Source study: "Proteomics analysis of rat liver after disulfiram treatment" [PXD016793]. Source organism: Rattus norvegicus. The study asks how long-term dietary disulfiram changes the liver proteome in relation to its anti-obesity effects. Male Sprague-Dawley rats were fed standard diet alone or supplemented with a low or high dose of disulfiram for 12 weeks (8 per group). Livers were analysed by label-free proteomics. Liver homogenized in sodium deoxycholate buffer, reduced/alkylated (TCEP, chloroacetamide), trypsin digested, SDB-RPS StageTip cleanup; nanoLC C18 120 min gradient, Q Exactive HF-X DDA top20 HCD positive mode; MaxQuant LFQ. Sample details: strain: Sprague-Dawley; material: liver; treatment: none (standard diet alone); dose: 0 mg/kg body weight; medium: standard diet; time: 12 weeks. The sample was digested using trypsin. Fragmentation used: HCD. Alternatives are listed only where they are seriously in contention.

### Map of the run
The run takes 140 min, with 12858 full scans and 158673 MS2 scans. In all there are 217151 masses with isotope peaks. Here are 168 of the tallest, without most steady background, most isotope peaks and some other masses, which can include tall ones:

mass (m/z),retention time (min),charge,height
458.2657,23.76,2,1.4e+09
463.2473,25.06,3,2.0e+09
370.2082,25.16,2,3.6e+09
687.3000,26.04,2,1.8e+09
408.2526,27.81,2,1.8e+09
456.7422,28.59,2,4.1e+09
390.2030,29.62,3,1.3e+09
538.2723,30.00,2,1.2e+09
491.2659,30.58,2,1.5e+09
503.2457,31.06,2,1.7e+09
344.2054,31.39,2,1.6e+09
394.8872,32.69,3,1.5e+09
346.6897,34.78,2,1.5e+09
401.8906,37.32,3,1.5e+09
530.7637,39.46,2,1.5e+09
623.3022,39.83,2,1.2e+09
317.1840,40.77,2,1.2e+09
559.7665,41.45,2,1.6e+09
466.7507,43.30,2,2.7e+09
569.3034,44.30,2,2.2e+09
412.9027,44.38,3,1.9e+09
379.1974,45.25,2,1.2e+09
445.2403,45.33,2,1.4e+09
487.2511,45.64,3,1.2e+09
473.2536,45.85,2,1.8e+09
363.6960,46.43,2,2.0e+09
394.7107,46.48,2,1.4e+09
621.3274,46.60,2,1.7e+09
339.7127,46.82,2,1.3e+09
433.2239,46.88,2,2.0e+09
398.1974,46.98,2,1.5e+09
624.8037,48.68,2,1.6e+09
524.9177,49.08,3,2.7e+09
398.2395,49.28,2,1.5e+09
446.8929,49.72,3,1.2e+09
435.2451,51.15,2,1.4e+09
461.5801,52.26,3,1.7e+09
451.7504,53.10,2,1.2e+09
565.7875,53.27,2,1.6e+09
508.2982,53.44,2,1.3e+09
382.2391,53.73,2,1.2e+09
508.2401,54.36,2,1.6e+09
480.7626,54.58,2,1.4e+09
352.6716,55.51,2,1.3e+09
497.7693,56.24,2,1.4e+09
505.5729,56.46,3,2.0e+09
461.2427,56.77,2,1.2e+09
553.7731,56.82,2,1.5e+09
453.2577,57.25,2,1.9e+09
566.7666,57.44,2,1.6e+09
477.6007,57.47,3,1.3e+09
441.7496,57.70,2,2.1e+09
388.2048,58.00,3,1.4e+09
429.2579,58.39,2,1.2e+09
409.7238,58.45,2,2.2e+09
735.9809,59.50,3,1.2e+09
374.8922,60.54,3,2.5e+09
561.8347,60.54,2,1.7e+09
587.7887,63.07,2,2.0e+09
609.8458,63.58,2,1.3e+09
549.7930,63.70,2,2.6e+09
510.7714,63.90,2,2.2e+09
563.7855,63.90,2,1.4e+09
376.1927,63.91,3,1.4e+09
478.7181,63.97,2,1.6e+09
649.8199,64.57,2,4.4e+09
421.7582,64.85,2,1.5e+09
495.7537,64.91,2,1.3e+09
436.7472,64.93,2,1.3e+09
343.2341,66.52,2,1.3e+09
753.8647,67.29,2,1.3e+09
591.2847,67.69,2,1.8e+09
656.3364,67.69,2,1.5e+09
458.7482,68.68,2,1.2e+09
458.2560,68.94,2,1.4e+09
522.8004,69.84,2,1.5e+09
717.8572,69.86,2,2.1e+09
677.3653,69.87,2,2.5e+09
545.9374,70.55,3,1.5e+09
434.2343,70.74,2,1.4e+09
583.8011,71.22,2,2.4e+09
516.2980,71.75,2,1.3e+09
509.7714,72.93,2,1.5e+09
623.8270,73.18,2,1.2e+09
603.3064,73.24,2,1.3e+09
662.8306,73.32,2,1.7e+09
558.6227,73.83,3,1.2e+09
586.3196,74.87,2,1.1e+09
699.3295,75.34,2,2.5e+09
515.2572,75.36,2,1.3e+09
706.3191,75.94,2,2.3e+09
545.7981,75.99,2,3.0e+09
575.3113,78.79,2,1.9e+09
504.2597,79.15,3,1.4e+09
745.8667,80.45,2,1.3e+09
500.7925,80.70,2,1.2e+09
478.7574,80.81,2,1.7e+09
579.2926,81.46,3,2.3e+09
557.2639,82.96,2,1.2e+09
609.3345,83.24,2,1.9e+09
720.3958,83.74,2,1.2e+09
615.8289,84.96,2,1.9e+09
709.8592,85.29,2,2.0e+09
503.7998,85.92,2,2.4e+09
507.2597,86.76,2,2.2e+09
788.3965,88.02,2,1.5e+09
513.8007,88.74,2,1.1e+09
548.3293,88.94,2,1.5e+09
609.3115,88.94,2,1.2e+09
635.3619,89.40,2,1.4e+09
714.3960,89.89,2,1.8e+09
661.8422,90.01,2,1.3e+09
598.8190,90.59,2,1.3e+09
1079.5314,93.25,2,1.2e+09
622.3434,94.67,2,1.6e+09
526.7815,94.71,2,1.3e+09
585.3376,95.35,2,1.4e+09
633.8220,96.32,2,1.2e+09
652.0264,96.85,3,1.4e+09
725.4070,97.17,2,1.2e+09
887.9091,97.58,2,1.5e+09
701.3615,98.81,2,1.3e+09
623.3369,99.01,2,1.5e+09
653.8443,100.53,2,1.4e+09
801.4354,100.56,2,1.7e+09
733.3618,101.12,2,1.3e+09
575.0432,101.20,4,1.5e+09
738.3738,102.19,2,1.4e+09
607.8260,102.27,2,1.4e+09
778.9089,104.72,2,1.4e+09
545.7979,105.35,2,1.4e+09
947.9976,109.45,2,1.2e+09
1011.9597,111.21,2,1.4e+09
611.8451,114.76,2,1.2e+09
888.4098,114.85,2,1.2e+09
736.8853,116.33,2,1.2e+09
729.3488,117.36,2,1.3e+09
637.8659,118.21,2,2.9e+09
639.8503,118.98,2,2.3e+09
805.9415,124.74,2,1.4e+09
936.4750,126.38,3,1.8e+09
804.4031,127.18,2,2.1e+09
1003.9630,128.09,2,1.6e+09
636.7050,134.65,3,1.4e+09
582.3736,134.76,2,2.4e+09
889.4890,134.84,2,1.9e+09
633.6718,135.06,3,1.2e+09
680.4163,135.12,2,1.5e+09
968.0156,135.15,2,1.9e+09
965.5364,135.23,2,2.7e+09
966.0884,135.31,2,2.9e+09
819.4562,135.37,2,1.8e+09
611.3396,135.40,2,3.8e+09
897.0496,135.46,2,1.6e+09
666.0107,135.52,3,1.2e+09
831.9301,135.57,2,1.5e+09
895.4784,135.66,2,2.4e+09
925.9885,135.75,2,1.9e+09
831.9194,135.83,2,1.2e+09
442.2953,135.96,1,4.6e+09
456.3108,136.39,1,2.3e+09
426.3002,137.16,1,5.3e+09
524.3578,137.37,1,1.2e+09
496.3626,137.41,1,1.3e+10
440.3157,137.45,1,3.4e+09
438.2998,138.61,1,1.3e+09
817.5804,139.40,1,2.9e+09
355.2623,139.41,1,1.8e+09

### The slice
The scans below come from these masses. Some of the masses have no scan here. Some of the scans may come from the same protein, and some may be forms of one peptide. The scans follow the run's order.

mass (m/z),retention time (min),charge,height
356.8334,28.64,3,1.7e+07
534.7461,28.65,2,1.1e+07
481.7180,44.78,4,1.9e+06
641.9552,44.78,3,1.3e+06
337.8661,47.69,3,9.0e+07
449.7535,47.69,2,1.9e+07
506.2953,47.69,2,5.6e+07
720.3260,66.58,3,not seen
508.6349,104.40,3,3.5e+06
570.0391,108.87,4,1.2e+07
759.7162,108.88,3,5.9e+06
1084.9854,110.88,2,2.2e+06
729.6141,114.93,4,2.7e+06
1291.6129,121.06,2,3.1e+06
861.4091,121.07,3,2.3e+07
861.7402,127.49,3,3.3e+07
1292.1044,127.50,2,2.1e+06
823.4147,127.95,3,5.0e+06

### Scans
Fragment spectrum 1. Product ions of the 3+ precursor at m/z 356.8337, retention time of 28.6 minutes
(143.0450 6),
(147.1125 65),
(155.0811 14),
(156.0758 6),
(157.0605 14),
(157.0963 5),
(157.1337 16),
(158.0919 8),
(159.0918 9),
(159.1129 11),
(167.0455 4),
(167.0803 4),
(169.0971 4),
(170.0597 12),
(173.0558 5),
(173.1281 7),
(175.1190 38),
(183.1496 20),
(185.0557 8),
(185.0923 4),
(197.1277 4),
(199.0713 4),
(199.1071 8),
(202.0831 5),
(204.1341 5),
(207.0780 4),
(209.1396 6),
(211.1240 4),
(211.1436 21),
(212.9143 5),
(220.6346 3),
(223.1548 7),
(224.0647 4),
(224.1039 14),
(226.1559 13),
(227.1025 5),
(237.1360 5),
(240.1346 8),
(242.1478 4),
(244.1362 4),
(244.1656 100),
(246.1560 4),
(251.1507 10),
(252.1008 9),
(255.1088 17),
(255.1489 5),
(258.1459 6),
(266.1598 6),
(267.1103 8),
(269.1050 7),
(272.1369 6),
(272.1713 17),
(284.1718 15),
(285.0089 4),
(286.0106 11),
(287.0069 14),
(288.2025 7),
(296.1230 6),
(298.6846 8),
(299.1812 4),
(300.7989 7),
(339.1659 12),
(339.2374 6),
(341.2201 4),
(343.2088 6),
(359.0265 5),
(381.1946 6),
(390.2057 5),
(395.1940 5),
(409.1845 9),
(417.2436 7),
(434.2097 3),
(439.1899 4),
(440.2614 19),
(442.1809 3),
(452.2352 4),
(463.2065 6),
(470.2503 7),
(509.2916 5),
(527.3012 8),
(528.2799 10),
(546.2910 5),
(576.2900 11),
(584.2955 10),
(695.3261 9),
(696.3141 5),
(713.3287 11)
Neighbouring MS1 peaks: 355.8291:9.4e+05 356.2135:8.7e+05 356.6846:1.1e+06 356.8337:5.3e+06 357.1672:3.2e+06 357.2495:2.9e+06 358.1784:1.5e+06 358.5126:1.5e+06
What each peak is: 147.1125 [y1], 284.1718 [y2], 713.3287 [y5], 584.2955 [y4], 695.3261 [y5-H2O], 159.0918 [imm(W)], 185.0557 [b2-NH3], 470.2503 [y3], 266.1598 [y2-H2O], 202.0831 [b2], 696.3141 [y5-NH3], 434.2097 [y7++]
Match: SNGPENWHK [very strong]
Source protein: Carbonic anhydrase 2 (Ca2, P27139)

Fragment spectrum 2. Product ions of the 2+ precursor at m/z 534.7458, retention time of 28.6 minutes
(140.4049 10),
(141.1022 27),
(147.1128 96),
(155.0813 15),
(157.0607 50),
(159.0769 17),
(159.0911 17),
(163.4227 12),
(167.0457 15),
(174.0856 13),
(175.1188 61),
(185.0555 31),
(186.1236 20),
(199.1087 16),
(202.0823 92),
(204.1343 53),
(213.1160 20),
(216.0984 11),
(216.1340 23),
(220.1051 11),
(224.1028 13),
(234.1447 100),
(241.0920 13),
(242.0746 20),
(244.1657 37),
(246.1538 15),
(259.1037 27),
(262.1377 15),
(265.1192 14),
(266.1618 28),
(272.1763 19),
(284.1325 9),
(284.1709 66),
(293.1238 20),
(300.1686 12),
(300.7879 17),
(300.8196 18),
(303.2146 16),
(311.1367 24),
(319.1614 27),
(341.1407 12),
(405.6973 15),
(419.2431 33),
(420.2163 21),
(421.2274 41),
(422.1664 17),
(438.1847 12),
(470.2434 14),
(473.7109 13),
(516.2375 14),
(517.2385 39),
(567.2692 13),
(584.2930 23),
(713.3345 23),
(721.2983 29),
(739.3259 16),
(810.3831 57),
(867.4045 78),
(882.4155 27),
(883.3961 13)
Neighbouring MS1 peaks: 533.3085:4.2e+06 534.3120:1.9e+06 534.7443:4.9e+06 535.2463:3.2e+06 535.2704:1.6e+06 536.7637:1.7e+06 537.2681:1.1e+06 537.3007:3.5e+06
The same neutral mass as scan 1, in a different charge state and at about the same time. The peaks in common include scan 1's b2, y1, y2, y3, y4 and y5.
What each peak is: 147.1128 [y1], 202.0823 [b2], 867.4045 [y7], 284.1709 [y2], 810.3831 [y6], 185.0555 [b2-NH3], 266.1618 [y2-H2O], 259.1037 [b3], 713.3345 [y5], 584.2930 [y4], 242.0746 [b3-NH3], 159.0911 [imm(W)], 405.6973 [y6++], 470.2434 [y3], 567.2692 [y4-NH3], 174.0856 [a2], 241.0920 [b3-H2O], 438.1847 [NWH internal], 284.1325 [y4-NH3++]
Match: SNGPENWHK [very strong]
Source protein: Carbonic anhydrase 2 (Ca2, P27139)

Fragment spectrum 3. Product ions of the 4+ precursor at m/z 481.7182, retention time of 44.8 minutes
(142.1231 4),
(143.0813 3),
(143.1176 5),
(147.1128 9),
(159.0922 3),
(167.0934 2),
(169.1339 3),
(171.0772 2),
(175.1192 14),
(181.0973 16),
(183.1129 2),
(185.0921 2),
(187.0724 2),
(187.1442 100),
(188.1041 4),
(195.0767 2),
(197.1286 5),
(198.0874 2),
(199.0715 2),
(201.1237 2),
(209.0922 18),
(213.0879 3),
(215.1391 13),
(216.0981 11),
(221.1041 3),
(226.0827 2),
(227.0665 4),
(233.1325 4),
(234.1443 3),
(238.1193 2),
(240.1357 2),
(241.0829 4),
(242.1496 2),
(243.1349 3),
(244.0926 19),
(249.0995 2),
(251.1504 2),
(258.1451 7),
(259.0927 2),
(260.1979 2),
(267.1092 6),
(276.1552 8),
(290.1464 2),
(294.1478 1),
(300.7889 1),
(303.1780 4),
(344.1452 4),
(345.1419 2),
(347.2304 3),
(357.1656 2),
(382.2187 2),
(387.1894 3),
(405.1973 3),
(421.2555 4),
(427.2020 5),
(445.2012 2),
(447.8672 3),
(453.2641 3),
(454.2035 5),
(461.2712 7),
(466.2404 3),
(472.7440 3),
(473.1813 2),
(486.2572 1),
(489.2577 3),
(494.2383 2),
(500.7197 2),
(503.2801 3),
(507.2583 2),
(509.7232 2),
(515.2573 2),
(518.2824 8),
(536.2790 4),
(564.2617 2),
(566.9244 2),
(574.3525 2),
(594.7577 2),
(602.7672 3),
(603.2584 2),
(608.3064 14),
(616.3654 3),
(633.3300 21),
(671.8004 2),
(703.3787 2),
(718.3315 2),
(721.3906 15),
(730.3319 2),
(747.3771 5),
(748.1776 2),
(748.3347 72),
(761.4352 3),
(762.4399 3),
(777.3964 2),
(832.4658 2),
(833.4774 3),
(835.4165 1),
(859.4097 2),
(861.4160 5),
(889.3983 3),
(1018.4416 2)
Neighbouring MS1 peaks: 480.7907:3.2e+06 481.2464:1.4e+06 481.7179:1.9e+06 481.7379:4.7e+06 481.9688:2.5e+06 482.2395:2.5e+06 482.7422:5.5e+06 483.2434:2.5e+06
What each peak is: 209.0922 [b2-H2O], 175.1192 [y1], 427.2020 [y3], 602.7672 [y10++], 447.8672 [y11+++], 889.3983 [y8], 159.0922 [imm(W)], 671.8004 [b13-H2O++], 564.2617 [y4], 509.7232 [y9++], 445.2012 [y8++], 290.1464 [y2], 1018.4416 [y9], 500.7197 [y9-H2O++], 718.3315 [y6], 594.7577 [b11-H2O++]
Match: EPGGELHWEGNGPHHDR [strong]
Source protein: Laforin (Epm2a, Q91XQ2)

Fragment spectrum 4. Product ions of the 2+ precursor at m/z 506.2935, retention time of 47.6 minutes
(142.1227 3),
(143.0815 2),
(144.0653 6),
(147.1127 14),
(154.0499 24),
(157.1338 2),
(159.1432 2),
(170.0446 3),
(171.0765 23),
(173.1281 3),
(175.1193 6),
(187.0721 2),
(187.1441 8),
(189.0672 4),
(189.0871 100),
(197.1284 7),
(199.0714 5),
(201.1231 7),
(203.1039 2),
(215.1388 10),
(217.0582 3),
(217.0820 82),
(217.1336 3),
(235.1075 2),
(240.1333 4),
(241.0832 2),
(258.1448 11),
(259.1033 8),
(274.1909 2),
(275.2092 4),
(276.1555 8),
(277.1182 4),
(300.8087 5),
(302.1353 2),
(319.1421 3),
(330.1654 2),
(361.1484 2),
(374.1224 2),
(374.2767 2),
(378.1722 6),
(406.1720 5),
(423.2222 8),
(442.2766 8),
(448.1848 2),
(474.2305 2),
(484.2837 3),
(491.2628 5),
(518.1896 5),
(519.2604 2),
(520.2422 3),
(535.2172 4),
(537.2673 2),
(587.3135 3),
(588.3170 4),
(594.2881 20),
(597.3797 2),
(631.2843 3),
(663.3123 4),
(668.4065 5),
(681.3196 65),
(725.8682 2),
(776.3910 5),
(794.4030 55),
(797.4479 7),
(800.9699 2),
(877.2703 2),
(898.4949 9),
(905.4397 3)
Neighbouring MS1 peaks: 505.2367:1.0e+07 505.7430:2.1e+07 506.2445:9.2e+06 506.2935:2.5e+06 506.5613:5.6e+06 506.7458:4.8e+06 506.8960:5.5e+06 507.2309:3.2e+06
What each peak is: 147.1127 [y1], 215.1388 [b2], 898.4949 [y8], 187.1441 [a2], 797.4479 [y7], 197.1284 [b2-H2O], 668.4065 [y6], 484.2837 [y4], 597.3797 [y5]
Match: ITEALHSIK [strong]
Source protein: Carbonic anhydrase 2 (Ca2, P27139)

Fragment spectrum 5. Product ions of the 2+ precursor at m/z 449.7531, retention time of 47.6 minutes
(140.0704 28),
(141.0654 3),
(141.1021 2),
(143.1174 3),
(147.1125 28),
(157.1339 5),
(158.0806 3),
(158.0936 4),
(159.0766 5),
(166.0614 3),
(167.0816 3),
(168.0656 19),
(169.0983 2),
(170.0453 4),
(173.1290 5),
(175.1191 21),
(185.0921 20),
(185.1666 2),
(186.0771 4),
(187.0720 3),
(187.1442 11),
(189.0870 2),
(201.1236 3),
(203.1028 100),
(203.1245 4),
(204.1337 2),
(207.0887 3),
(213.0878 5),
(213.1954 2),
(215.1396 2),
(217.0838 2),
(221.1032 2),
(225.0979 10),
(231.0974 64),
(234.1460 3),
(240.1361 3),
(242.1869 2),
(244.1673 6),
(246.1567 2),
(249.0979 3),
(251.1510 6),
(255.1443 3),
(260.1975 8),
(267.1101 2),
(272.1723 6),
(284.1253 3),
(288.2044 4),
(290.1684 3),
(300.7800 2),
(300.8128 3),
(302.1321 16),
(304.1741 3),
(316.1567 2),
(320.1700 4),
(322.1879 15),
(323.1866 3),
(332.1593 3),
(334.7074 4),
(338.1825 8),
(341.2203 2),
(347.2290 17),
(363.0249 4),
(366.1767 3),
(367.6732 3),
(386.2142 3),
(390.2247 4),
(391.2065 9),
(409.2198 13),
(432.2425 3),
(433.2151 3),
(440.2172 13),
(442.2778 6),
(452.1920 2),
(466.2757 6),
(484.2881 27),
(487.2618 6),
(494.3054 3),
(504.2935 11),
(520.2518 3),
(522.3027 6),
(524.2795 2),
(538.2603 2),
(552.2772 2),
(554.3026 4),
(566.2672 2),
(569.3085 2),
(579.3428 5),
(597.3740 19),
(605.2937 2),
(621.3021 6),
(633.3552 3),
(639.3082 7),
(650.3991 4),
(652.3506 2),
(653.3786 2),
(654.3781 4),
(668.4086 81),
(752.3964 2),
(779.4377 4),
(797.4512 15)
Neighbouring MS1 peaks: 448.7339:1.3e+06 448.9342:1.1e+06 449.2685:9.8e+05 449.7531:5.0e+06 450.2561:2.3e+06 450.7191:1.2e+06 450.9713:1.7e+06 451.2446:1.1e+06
Compared with scan 4, the neutral mass is about 113.08 Da lighter. The two peak together, so the shorter may have broken off the longer in the ion source. Shared peaks include that scan's y1, y4, y5, y6 and y7.
What each peak is: 203.1028 [a2], 668.4086 [y6], 231.0974 [b2], 147.1125 [y1], 484.2881 [y4], 597.3740 [y5], 347.2290 [y3], 302.1321 [b3], 322.1879 [ALH internal], 797.4512 [y7], 409.2198 [ALHS internal], 225.0979 [HS internal], 338.1825 [LHS internal], 260.1975 [y2], 639.3082 [b6], 466.2757 [y4-H2O], 621.3021 [b6-H2O], 251.1510 [LH internal], 213.0878 [b2-H2O], 173.1290 [SI-CO internal], 779.4377 [y7-H2O], 334.7074 [y6++], 320.1700 [LHS-H2O internal], 390.2247 [y7-H2O++], 650.3991 [y6-H2O], 201.1236 [SI internal], 284.1253 [b3-H2O], 207.0887 [HS-H2O internal], 552.2772 [b5], 242.1869 [y2-H2O], 752.3964 [b7], 524.2795 [a5]
Match: TEALHSIK [very strong]
Source protein: Carbonic anhydrase 2 (Ca2, P27139)

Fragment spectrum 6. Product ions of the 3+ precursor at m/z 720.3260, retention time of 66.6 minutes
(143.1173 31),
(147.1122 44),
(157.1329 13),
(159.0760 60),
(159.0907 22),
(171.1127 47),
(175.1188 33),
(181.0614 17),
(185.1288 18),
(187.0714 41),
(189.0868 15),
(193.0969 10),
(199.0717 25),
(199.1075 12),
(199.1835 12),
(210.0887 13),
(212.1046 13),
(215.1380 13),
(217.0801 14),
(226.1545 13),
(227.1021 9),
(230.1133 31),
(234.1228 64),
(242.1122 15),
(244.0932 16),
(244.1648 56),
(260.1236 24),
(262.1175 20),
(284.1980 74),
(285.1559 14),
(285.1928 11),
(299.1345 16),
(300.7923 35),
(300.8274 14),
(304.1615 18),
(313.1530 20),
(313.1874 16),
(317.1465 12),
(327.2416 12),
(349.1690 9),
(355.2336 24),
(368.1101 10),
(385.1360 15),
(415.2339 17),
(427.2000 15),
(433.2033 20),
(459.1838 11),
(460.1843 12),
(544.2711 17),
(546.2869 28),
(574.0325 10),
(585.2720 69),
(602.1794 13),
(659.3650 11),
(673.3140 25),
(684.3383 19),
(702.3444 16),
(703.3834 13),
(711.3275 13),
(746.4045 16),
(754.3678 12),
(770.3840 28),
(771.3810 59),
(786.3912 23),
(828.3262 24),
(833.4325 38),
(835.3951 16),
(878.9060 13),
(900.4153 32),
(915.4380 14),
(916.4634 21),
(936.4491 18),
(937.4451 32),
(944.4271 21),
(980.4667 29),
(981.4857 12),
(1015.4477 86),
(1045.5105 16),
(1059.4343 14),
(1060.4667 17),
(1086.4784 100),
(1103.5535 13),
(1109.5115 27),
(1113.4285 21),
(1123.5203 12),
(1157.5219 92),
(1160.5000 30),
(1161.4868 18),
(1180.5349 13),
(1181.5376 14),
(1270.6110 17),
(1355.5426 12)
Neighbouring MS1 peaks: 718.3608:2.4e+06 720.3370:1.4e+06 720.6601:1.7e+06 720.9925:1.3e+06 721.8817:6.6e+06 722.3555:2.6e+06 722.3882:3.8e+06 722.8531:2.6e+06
What each peak is: 1015.4477 [y18++], 244.1648 [y2], 147.1122 [y1], 770.3840 [y13++], 199.0717 [b2-H2O], 673.3140 [y6], 786.3912 [y7], 1113.4285 [b10-H2O], 415.2339 [y4], 544.2711 [y5], 385.1360 [b4-H2O], 189.0868 [a2], 915.4380 [y8], 217.0801 [b2], 602.1794 [b6-H2O], 878.9060 [y15++], 226.1545 [y2-H2O], 1355.5426 [b12-H2O]
Match: ESGEGC(cam)PERELELEEGNPK [very strong]
Source protein: 17S U2 SnRNP complex component HTATSF1 (Htatsf1, A6KSQ2)

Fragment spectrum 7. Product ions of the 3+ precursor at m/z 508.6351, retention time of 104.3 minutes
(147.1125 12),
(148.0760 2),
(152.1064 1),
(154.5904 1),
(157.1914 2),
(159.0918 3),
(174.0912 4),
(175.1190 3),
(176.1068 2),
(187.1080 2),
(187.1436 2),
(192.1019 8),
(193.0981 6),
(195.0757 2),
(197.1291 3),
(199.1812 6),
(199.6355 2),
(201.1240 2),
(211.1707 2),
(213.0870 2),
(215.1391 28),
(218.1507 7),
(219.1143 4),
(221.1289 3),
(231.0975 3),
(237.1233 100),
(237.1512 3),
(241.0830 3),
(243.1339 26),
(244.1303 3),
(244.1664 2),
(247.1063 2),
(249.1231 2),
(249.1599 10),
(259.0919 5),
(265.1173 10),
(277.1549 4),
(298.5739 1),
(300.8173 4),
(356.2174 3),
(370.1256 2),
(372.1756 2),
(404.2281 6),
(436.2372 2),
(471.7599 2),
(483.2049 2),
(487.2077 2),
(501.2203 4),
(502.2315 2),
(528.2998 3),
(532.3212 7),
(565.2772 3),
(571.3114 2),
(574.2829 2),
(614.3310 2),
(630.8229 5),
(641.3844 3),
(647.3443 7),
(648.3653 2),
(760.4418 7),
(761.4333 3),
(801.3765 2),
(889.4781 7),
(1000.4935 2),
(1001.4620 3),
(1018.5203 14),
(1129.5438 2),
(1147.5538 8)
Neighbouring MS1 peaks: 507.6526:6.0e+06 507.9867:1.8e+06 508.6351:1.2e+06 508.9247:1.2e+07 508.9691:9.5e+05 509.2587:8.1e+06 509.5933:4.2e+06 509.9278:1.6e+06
What each peak is: 215.1391 [a2], 243.1339 [b2], 277.1549 [y5-H2O++], 641.3844 [y12++], 356.2174 [b3], 175.1190 [y1], 528.2998 [y10++], 471.7599 [y9++], 571.3114 [y5], 436.2372 [y8++]
Match: LELLLAGSRPELGR [very strong]
Source protein: Laforin (Epm2a, Q91XQ2)
Probably co-isolated: TYLEEELDKWAK, 3+, precursor 508.92. Ions: 147.1125 [y1], 218.1507 [y2], 265.1173 [b2], 404.2281 [y3], 532.3212 [y4], 889.4781 [y7], 1018.5203 [y8], 1147.5538 [y9]

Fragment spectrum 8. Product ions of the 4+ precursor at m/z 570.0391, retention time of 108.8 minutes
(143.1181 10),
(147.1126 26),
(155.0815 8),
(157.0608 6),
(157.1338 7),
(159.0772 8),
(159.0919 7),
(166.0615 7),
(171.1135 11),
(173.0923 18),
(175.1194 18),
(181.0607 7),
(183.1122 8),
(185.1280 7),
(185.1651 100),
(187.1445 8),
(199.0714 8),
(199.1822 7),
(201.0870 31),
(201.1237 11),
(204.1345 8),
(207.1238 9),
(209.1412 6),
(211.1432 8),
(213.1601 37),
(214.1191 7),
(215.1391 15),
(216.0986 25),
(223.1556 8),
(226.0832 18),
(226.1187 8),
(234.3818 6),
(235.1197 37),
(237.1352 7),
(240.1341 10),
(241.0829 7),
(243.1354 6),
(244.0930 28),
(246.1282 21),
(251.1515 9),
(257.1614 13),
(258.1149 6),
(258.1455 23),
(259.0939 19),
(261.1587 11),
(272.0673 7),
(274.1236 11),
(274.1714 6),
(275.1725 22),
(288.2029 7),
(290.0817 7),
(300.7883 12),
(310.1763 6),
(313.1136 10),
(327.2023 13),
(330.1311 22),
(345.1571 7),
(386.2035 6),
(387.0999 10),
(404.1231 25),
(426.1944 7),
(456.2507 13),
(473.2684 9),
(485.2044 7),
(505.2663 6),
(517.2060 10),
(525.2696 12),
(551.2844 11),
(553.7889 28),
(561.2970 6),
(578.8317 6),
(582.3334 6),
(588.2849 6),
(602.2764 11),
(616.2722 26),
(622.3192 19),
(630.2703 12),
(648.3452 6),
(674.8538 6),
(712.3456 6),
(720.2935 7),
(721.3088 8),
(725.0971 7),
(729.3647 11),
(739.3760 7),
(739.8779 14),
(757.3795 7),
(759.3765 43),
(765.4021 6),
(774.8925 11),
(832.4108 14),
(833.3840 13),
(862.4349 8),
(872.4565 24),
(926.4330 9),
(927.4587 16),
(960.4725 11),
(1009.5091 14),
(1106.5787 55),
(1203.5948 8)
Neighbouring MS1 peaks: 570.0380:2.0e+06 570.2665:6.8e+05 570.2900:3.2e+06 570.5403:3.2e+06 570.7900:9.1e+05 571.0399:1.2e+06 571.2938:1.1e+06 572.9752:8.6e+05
What each peak is: 185.1651 [a2], 1106.5787 [y9], 759.3765 [y6], 213.1601 [b2], 553.7889 [y9++], 616.2722 [b5], 147.1126 [y1], 404.1231 [NEC(cam) internal], 872.4565 [y7], 258.1455 [y2-NH3], 275.1725 [y2], 330.1311 [AEE internal], 622.3192 [y5], 1009.5091 [y8], 327.2023 [b3], 456.2507 [b4], 257.1614 [y2-H2O], 729.3647 [b6], 551.2844 [y4], 774.8925 [y13++], 517.2060 [NEC(cam)L internal], 345.1571 [C(cam)LA internal], 739.3760 [y12++], 588.2849 [a5], 674.8538 [y11++], 505.2663 [y8++], 310.1763 [b3-NH3], 386.2035 [y3-H2O], 712.3456 [b6-NH3]
Match: LVNEC(cam)LAEELPHIHAFEQK [very strong]
Source protein: BolA-like protein 2 (Bola2, D4A9P7)

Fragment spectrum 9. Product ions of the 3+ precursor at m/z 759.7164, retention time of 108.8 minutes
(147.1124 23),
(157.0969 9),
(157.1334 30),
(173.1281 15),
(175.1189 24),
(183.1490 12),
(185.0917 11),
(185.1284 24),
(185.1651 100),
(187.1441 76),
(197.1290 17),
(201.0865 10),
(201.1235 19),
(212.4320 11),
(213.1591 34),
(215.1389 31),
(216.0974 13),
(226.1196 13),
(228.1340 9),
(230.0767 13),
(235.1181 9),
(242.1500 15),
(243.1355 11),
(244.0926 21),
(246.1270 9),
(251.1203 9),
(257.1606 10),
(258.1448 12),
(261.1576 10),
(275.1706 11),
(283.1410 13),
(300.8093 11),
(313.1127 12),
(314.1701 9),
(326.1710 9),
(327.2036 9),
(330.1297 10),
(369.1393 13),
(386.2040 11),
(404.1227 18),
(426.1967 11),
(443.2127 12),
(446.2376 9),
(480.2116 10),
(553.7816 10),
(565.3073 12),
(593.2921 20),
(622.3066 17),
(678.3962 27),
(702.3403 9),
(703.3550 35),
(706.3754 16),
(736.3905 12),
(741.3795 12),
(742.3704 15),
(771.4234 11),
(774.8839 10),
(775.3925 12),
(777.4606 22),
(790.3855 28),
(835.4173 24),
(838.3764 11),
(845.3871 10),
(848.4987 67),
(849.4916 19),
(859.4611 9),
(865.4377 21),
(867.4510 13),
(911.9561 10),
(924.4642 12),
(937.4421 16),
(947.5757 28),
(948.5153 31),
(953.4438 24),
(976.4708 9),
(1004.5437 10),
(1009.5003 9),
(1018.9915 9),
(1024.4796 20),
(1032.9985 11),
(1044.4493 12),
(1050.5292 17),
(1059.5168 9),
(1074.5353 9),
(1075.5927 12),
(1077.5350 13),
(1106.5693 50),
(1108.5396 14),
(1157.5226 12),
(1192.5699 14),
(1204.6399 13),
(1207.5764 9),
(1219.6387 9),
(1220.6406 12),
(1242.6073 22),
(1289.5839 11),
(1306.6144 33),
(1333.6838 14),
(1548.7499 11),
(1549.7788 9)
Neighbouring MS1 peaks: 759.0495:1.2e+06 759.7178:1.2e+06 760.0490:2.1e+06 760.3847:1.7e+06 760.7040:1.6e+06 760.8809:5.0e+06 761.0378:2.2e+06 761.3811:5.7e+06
Same neutral mass as scan 8, at another charge and at about the same time. Shared peaks include scan 8's b2, b3, y1, y2, y9, y9++ and y13++.
What each peak is: 185.1651 [a2], 1106.5693 [y9], 703.3550 [b12++], 213.1591 [b2], 147.1124 [y1], 1024.4796 [y17-NH3++], 404.1227 [NEC(cam) internal], 1220.6406 [y10 isotope], 258.1448 [y2-NH3], 775.3925 [y13++ isotope], 741.3795 [y6-H2O], 386.2040 [y3-H2O], 275.1706 [y2], 1548.7499 [y13], 1032.9985 [y17++], 774.8839 [y13++], 257.1606 [y2-H2O], 553.7816 [y9++], 330.1297 [AEE internal], 327.2036 [b3], 1219.6387 [y10]
Match: LVNEC(cam)LAEELPHIHAFEQK [strong]
Source protein: BolA-like protein 2 (Bola2, D4A9P7)
Probably co-isolated: AIEEQVAVIYAGVR, 2+, precursor 759.42. Ions: 175.1189 [y1], 185.1284 [b2], 314.1701 [b3], 443.2127 [b4], 565.3073 [y5], 777.4606 [y7], 848.4987 [y8]

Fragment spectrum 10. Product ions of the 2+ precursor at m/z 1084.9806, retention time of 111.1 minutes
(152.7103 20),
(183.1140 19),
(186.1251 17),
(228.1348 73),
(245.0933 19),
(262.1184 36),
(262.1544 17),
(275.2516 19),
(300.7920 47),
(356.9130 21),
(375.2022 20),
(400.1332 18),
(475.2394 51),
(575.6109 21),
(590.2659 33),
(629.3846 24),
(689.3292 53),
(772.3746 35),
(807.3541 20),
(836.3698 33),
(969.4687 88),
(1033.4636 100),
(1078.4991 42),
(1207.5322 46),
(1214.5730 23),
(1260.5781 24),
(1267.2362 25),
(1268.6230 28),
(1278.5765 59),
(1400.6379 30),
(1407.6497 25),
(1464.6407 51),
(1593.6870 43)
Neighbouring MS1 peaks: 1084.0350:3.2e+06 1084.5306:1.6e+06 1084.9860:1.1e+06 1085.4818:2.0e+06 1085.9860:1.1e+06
What each peak is: 228.1348 [b2], 1278.5765 [y10], 689.3292 [y5], 475.2394 [y3], 1464.6407 [y12], 1207.5322 [y9], 1593.6870 [y13], 1078.4991 [y8], 262.1184 [NF internal], 772.3746 [y6-CH4SO], 836.3698 [y6], 590.2659 [y4], 1400.6379 [y12-CH4SO], 1260.5781 [y10-H2O], 1214.5730 [y10-CH4SO], 375.2022 [b3]
Match: LNFNSEGEAEELM(ox)VDNWR [very strong]
Source protein: Carbonic anhydrase 2 (Ca2, P27139)

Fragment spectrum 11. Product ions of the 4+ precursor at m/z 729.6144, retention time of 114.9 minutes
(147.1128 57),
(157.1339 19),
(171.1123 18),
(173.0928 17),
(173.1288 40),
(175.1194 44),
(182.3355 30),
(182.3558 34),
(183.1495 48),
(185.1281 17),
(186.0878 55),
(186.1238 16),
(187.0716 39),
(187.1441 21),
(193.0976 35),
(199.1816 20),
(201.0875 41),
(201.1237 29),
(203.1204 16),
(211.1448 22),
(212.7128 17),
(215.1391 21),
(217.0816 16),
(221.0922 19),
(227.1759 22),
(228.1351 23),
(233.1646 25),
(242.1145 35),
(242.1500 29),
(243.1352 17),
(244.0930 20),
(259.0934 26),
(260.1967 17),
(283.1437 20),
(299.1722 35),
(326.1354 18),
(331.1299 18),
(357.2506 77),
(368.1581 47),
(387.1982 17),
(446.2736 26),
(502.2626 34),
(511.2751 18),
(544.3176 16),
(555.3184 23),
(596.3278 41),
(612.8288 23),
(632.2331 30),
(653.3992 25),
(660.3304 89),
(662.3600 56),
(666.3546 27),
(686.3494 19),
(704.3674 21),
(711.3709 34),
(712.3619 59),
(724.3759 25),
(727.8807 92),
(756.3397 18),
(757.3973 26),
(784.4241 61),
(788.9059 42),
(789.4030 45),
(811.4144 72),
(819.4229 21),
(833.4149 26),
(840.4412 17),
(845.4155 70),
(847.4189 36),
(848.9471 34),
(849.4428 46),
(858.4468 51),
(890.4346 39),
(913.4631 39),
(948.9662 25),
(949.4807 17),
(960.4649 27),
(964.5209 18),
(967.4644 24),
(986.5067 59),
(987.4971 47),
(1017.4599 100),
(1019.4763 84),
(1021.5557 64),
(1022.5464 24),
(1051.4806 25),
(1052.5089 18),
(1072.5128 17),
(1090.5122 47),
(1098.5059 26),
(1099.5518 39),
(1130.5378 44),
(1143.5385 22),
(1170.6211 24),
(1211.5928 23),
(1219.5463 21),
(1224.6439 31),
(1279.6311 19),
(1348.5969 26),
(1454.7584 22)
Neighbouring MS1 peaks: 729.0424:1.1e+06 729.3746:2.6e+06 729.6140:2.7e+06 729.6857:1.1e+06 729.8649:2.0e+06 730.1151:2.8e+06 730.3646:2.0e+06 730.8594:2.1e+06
What each peak is: 727.8807 [y12++], 1019.4763 [b9], 357.2506 [y3], 784.4241 [y13++], 147.1128 [y1], 662.3600 [y11++], 1090.5122 [b10], 849.4428 [y14++ isotope], 890.4346 [b8], 913.4631 [y15++], 848.9471 [y14++], 1224.6439 [y10], 1348.5969 [b12], 833.4149 [b7], 653.3992 [y6], 612.8288 [y10++], 555.3184 [y9++], 1454.7584 [y12], 1219.5463 [b11], 704.3674 [b6], 511.2751 [WRPA internal], 260.1967 [y2], 1072.5128 [b10-H2O], 840.4412 [y14-NH3++]
Match: KLNFNSEGEAEELMVDNWRPAQPLK [very strong]
Source protein: Carbonic anhydrase 2 (Ca2, P27139)

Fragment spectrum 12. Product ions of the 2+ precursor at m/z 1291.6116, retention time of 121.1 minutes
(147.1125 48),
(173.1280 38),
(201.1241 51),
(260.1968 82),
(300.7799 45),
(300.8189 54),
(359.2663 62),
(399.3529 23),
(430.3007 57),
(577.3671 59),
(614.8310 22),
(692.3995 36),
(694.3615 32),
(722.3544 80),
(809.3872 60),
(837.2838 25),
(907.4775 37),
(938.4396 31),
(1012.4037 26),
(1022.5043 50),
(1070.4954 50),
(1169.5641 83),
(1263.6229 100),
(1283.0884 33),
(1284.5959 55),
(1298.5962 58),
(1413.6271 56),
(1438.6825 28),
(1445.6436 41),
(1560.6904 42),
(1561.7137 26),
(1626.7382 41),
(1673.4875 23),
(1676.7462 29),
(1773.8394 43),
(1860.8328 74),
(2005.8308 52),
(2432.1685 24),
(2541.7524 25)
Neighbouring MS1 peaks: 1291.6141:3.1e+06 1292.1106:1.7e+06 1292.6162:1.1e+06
What each peak is: 1169.5641 [b11], 260.1968 [y2], 722.3544 [b7], 1860.8328 [y16], 359.2663 [y3], 809.3872 [b8], 577.3671 [y5], 1298.5962 [b12], 430.3007 [y4], 1413.6271 [y12], 1284.5959 [y11], 2005.8308 [b18], 201.1241 [b2], 1070.4954 [b10], 1022.5043 [y9], 147.1125 [y1], 1773.8394 [y15], 1560.6904 [b14], 1626.7382 [y14], 173.1280 [a2], 907.4775 [y8], 692.3995 [y6], 1283.0884 [precursor-NH3++], 694.3615 [a7], 938.4396 [b9-H2O]
Match: SIVNNGHSFNVEFDDSQDFAVLK [very strong]
Source protein: Carbonic anhydrase 2 (Ca2, P27139)

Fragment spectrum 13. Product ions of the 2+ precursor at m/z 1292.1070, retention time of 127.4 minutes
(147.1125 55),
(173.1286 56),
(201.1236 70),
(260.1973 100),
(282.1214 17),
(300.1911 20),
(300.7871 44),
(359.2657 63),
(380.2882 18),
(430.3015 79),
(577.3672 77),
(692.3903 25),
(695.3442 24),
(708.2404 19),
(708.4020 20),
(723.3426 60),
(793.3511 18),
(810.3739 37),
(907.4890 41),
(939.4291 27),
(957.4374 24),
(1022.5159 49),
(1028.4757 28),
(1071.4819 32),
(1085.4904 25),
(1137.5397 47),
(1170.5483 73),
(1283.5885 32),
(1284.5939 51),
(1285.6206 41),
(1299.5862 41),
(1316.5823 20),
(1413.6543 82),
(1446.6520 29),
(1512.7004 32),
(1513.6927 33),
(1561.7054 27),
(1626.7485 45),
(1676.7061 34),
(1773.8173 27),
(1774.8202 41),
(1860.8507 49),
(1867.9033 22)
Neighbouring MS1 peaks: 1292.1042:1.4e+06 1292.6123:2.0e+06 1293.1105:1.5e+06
Against scan 12, the neutral mass is about 0.99 Da heavier. The peaks in common include scan 12's y6, y8, y9, y11, y12, y14, y15 and y16. Moved by the same mass: that scan's b7 to 723.3426, b8 to 810.3739, b10 to 1071.4819, b11 to 1170.5483, b12 to 1299.5862.
What each peak is: 260.1973 [y2], 1413.6543 [y12], 430.3015 [y4], 577.3672 [y5], 1170.5483 [b11], 201.1236 [b2], 359.2657 [y3], 723.3426 [b7], 173.1286 [a2], 147.1125 [y1], 1284.5939 [y11], 1022.5159 [y9], 1860.8507 [y16], 1137.5397 [y10], 1626.7485 [y14], 1774.8202 [y15 isotope], 907.4890 [y8], 1299.5862 [b12], 810.3739 [b8], 1676.7061 [b15], 1513.6927 [y13 isotope], 1071.4819 [b10], 1512.7004 [y13], 1283.5885 [precursor-NH3++], 1446.6520 [b13], 1561.7054 [b14], 1773.8173 [y15], 939.4291 [b9-H2O], 1085.4904 [y19++], 692.3903 [y6], 695.3442 [a7], 957.4374 [b9], 300.1911 [b3], 793.3511 [b8-NH3], 282.1214 [GHS internal]
Match: SIVNN(deam)GHSFNVEFDDSQDFAVLK [strong]
Source protein: Carbonic anhydrase 2 (Ca2, P27139)

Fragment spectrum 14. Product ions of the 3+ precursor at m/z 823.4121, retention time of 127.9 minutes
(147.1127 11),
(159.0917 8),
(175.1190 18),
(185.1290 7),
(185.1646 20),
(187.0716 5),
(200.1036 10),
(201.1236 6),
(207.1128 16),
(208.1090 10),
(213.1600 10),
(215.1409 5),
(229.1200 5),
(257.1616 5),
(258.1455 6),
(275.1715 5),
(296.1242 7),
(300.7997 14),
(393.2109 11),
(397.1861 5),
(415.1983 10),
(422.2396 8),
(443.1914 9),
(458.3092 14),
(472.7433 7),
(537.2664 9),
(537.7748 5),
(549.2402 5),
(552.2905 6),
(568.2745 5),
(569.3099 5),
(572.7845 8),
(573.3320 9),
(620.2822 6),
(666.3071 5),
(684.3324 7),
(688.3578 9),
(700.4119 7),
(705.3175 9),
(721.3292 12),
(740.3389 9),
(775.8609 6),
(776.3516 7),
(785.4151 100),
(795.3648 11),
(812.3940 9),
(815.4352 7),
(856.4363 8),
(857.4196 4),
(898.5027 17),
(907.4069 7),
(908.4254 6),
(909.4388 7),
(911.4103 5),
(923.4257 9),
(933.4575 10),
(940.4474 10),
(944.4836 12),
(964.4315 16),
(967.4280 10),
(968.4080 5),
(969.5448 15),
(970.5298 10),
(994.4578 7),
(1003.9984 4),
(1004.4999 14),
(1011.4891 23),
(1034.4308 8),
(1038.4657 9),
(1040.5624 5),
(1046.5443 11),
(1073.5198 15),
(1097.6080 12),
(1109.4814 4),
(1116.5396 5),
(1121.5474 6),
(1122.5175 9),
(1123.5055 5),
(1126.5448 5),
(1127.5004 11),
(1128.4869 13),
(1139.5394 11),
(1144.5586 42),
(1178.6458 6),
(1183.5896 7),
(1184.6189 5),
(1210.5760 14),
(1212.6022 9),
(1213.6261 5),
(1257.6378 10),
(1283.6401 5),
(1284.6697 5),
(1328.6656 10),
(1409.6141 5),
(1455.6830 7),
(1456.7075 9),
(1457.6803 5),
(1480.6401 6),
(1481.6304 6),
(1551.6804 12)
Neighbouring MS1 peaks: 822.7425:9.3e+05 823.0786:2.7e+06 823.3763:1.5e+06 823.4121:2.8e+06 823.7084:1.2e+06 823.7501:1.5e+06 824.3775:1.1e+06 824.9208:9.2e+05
What each peak is: 1144.5586 [b10], 1011.4891 [y8], 1073.5198 [b9], 1210.5760 [y10], 944.4836 [b8], 1139.5394 [y9], 795.3648 [y6-NH3], 147.1127 [y1], 1257.6378 [b11], 940.4474 [y7], 1328.6656 [b12], 537.2664 [b9++], 1122.5175 [y9-NH3], 923.4257 [y7-NH3], 812.3940 [y6], 572.7845 [b10++], 422.2396 [y3], 684.3324 [y5], 994.4578 [y8-NH3], 815.4352 [b7], 700.4119 [b6], 472.7433 [b8++], 258.1455 [y2-NH3], 1121.5474 [y9-H2O], 552.2905 [y4-NH3], 257.1616 [y2-H2O], 1126.5448 [b10-H2O], 569.3099 [y4], 275.1715 [y2]
Match: RPAVYIDEEALAQAQQDFFQK selected as M+1 [very strong]
Source protein: Laforin (Epm2a, Q91XQ2)

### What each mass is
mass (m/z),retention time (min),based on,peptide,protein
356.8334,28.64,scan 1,SNGPENWHK,Ca2
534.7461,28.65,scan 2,SNGPENWHK,Ca2
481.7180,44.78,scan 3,EPGGELHWEGNGPHHDR,Epm2a
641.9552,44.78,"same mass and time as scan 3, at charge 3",EPGGELHWEGNGPHHDR,Epm2a
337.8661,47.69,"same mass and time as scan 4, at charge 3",ITEALHSIK,Ca2
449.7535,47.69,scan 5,TEALHSIK,Ca2
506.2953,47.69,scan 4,ITEALHSIK,Ca2
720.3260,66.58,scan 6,ESGEGC(cam)PERELELEEGNPK,Htatsf1
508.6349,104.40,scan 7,LELLLAGSRPELGR,Epm2a
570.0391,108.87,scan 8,LVNEC(cam)LAEELPHIHAFEQK,Bola2
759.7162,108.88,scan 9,LVNEC(cam)LAEELPHIHAFEQK,Bola2
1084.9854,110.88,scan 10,LNFNSEGEAEELM(ox)VDNWR,Ca2
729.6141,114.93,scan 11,KLNFNSEGEAEELMVDNWRPAQPLK,Ca2
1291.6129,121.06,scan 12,SIVNNGHSFNVEFDDSQDFAVLK,Ca2
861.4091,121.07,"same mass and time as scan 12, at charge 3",SIVNNGHSFNVEFDDSQDFAVLK,Ca2
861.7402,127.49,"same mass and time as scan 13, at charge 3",SIVNN(deam)GHSFNVEFDDSQDFAVLK,Ca2
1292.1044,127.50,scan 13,SIVNN(deam)GHSFNVEFDDSQDFAVLK,Ca2
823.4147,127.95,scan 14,RPAVYIDEEALAQAQQDFFQK selected as M+1,Epm2a

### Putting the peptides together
- Scans 1, 2, 4, 5, 10, 11, 12 and 13: 6 peptides of Carbonic anhydrase 2 (Ca2, P27139). These scans cover residues 10-18, 58-80, 159-167 and 227-251 of its 260 residues.
- Scans 3, 7 and 14: 3 peptides of Laforin (Epm2a, Q91XQ2). These scans cover residues 18-31, 92-108 and 300-320 of its 331 residues.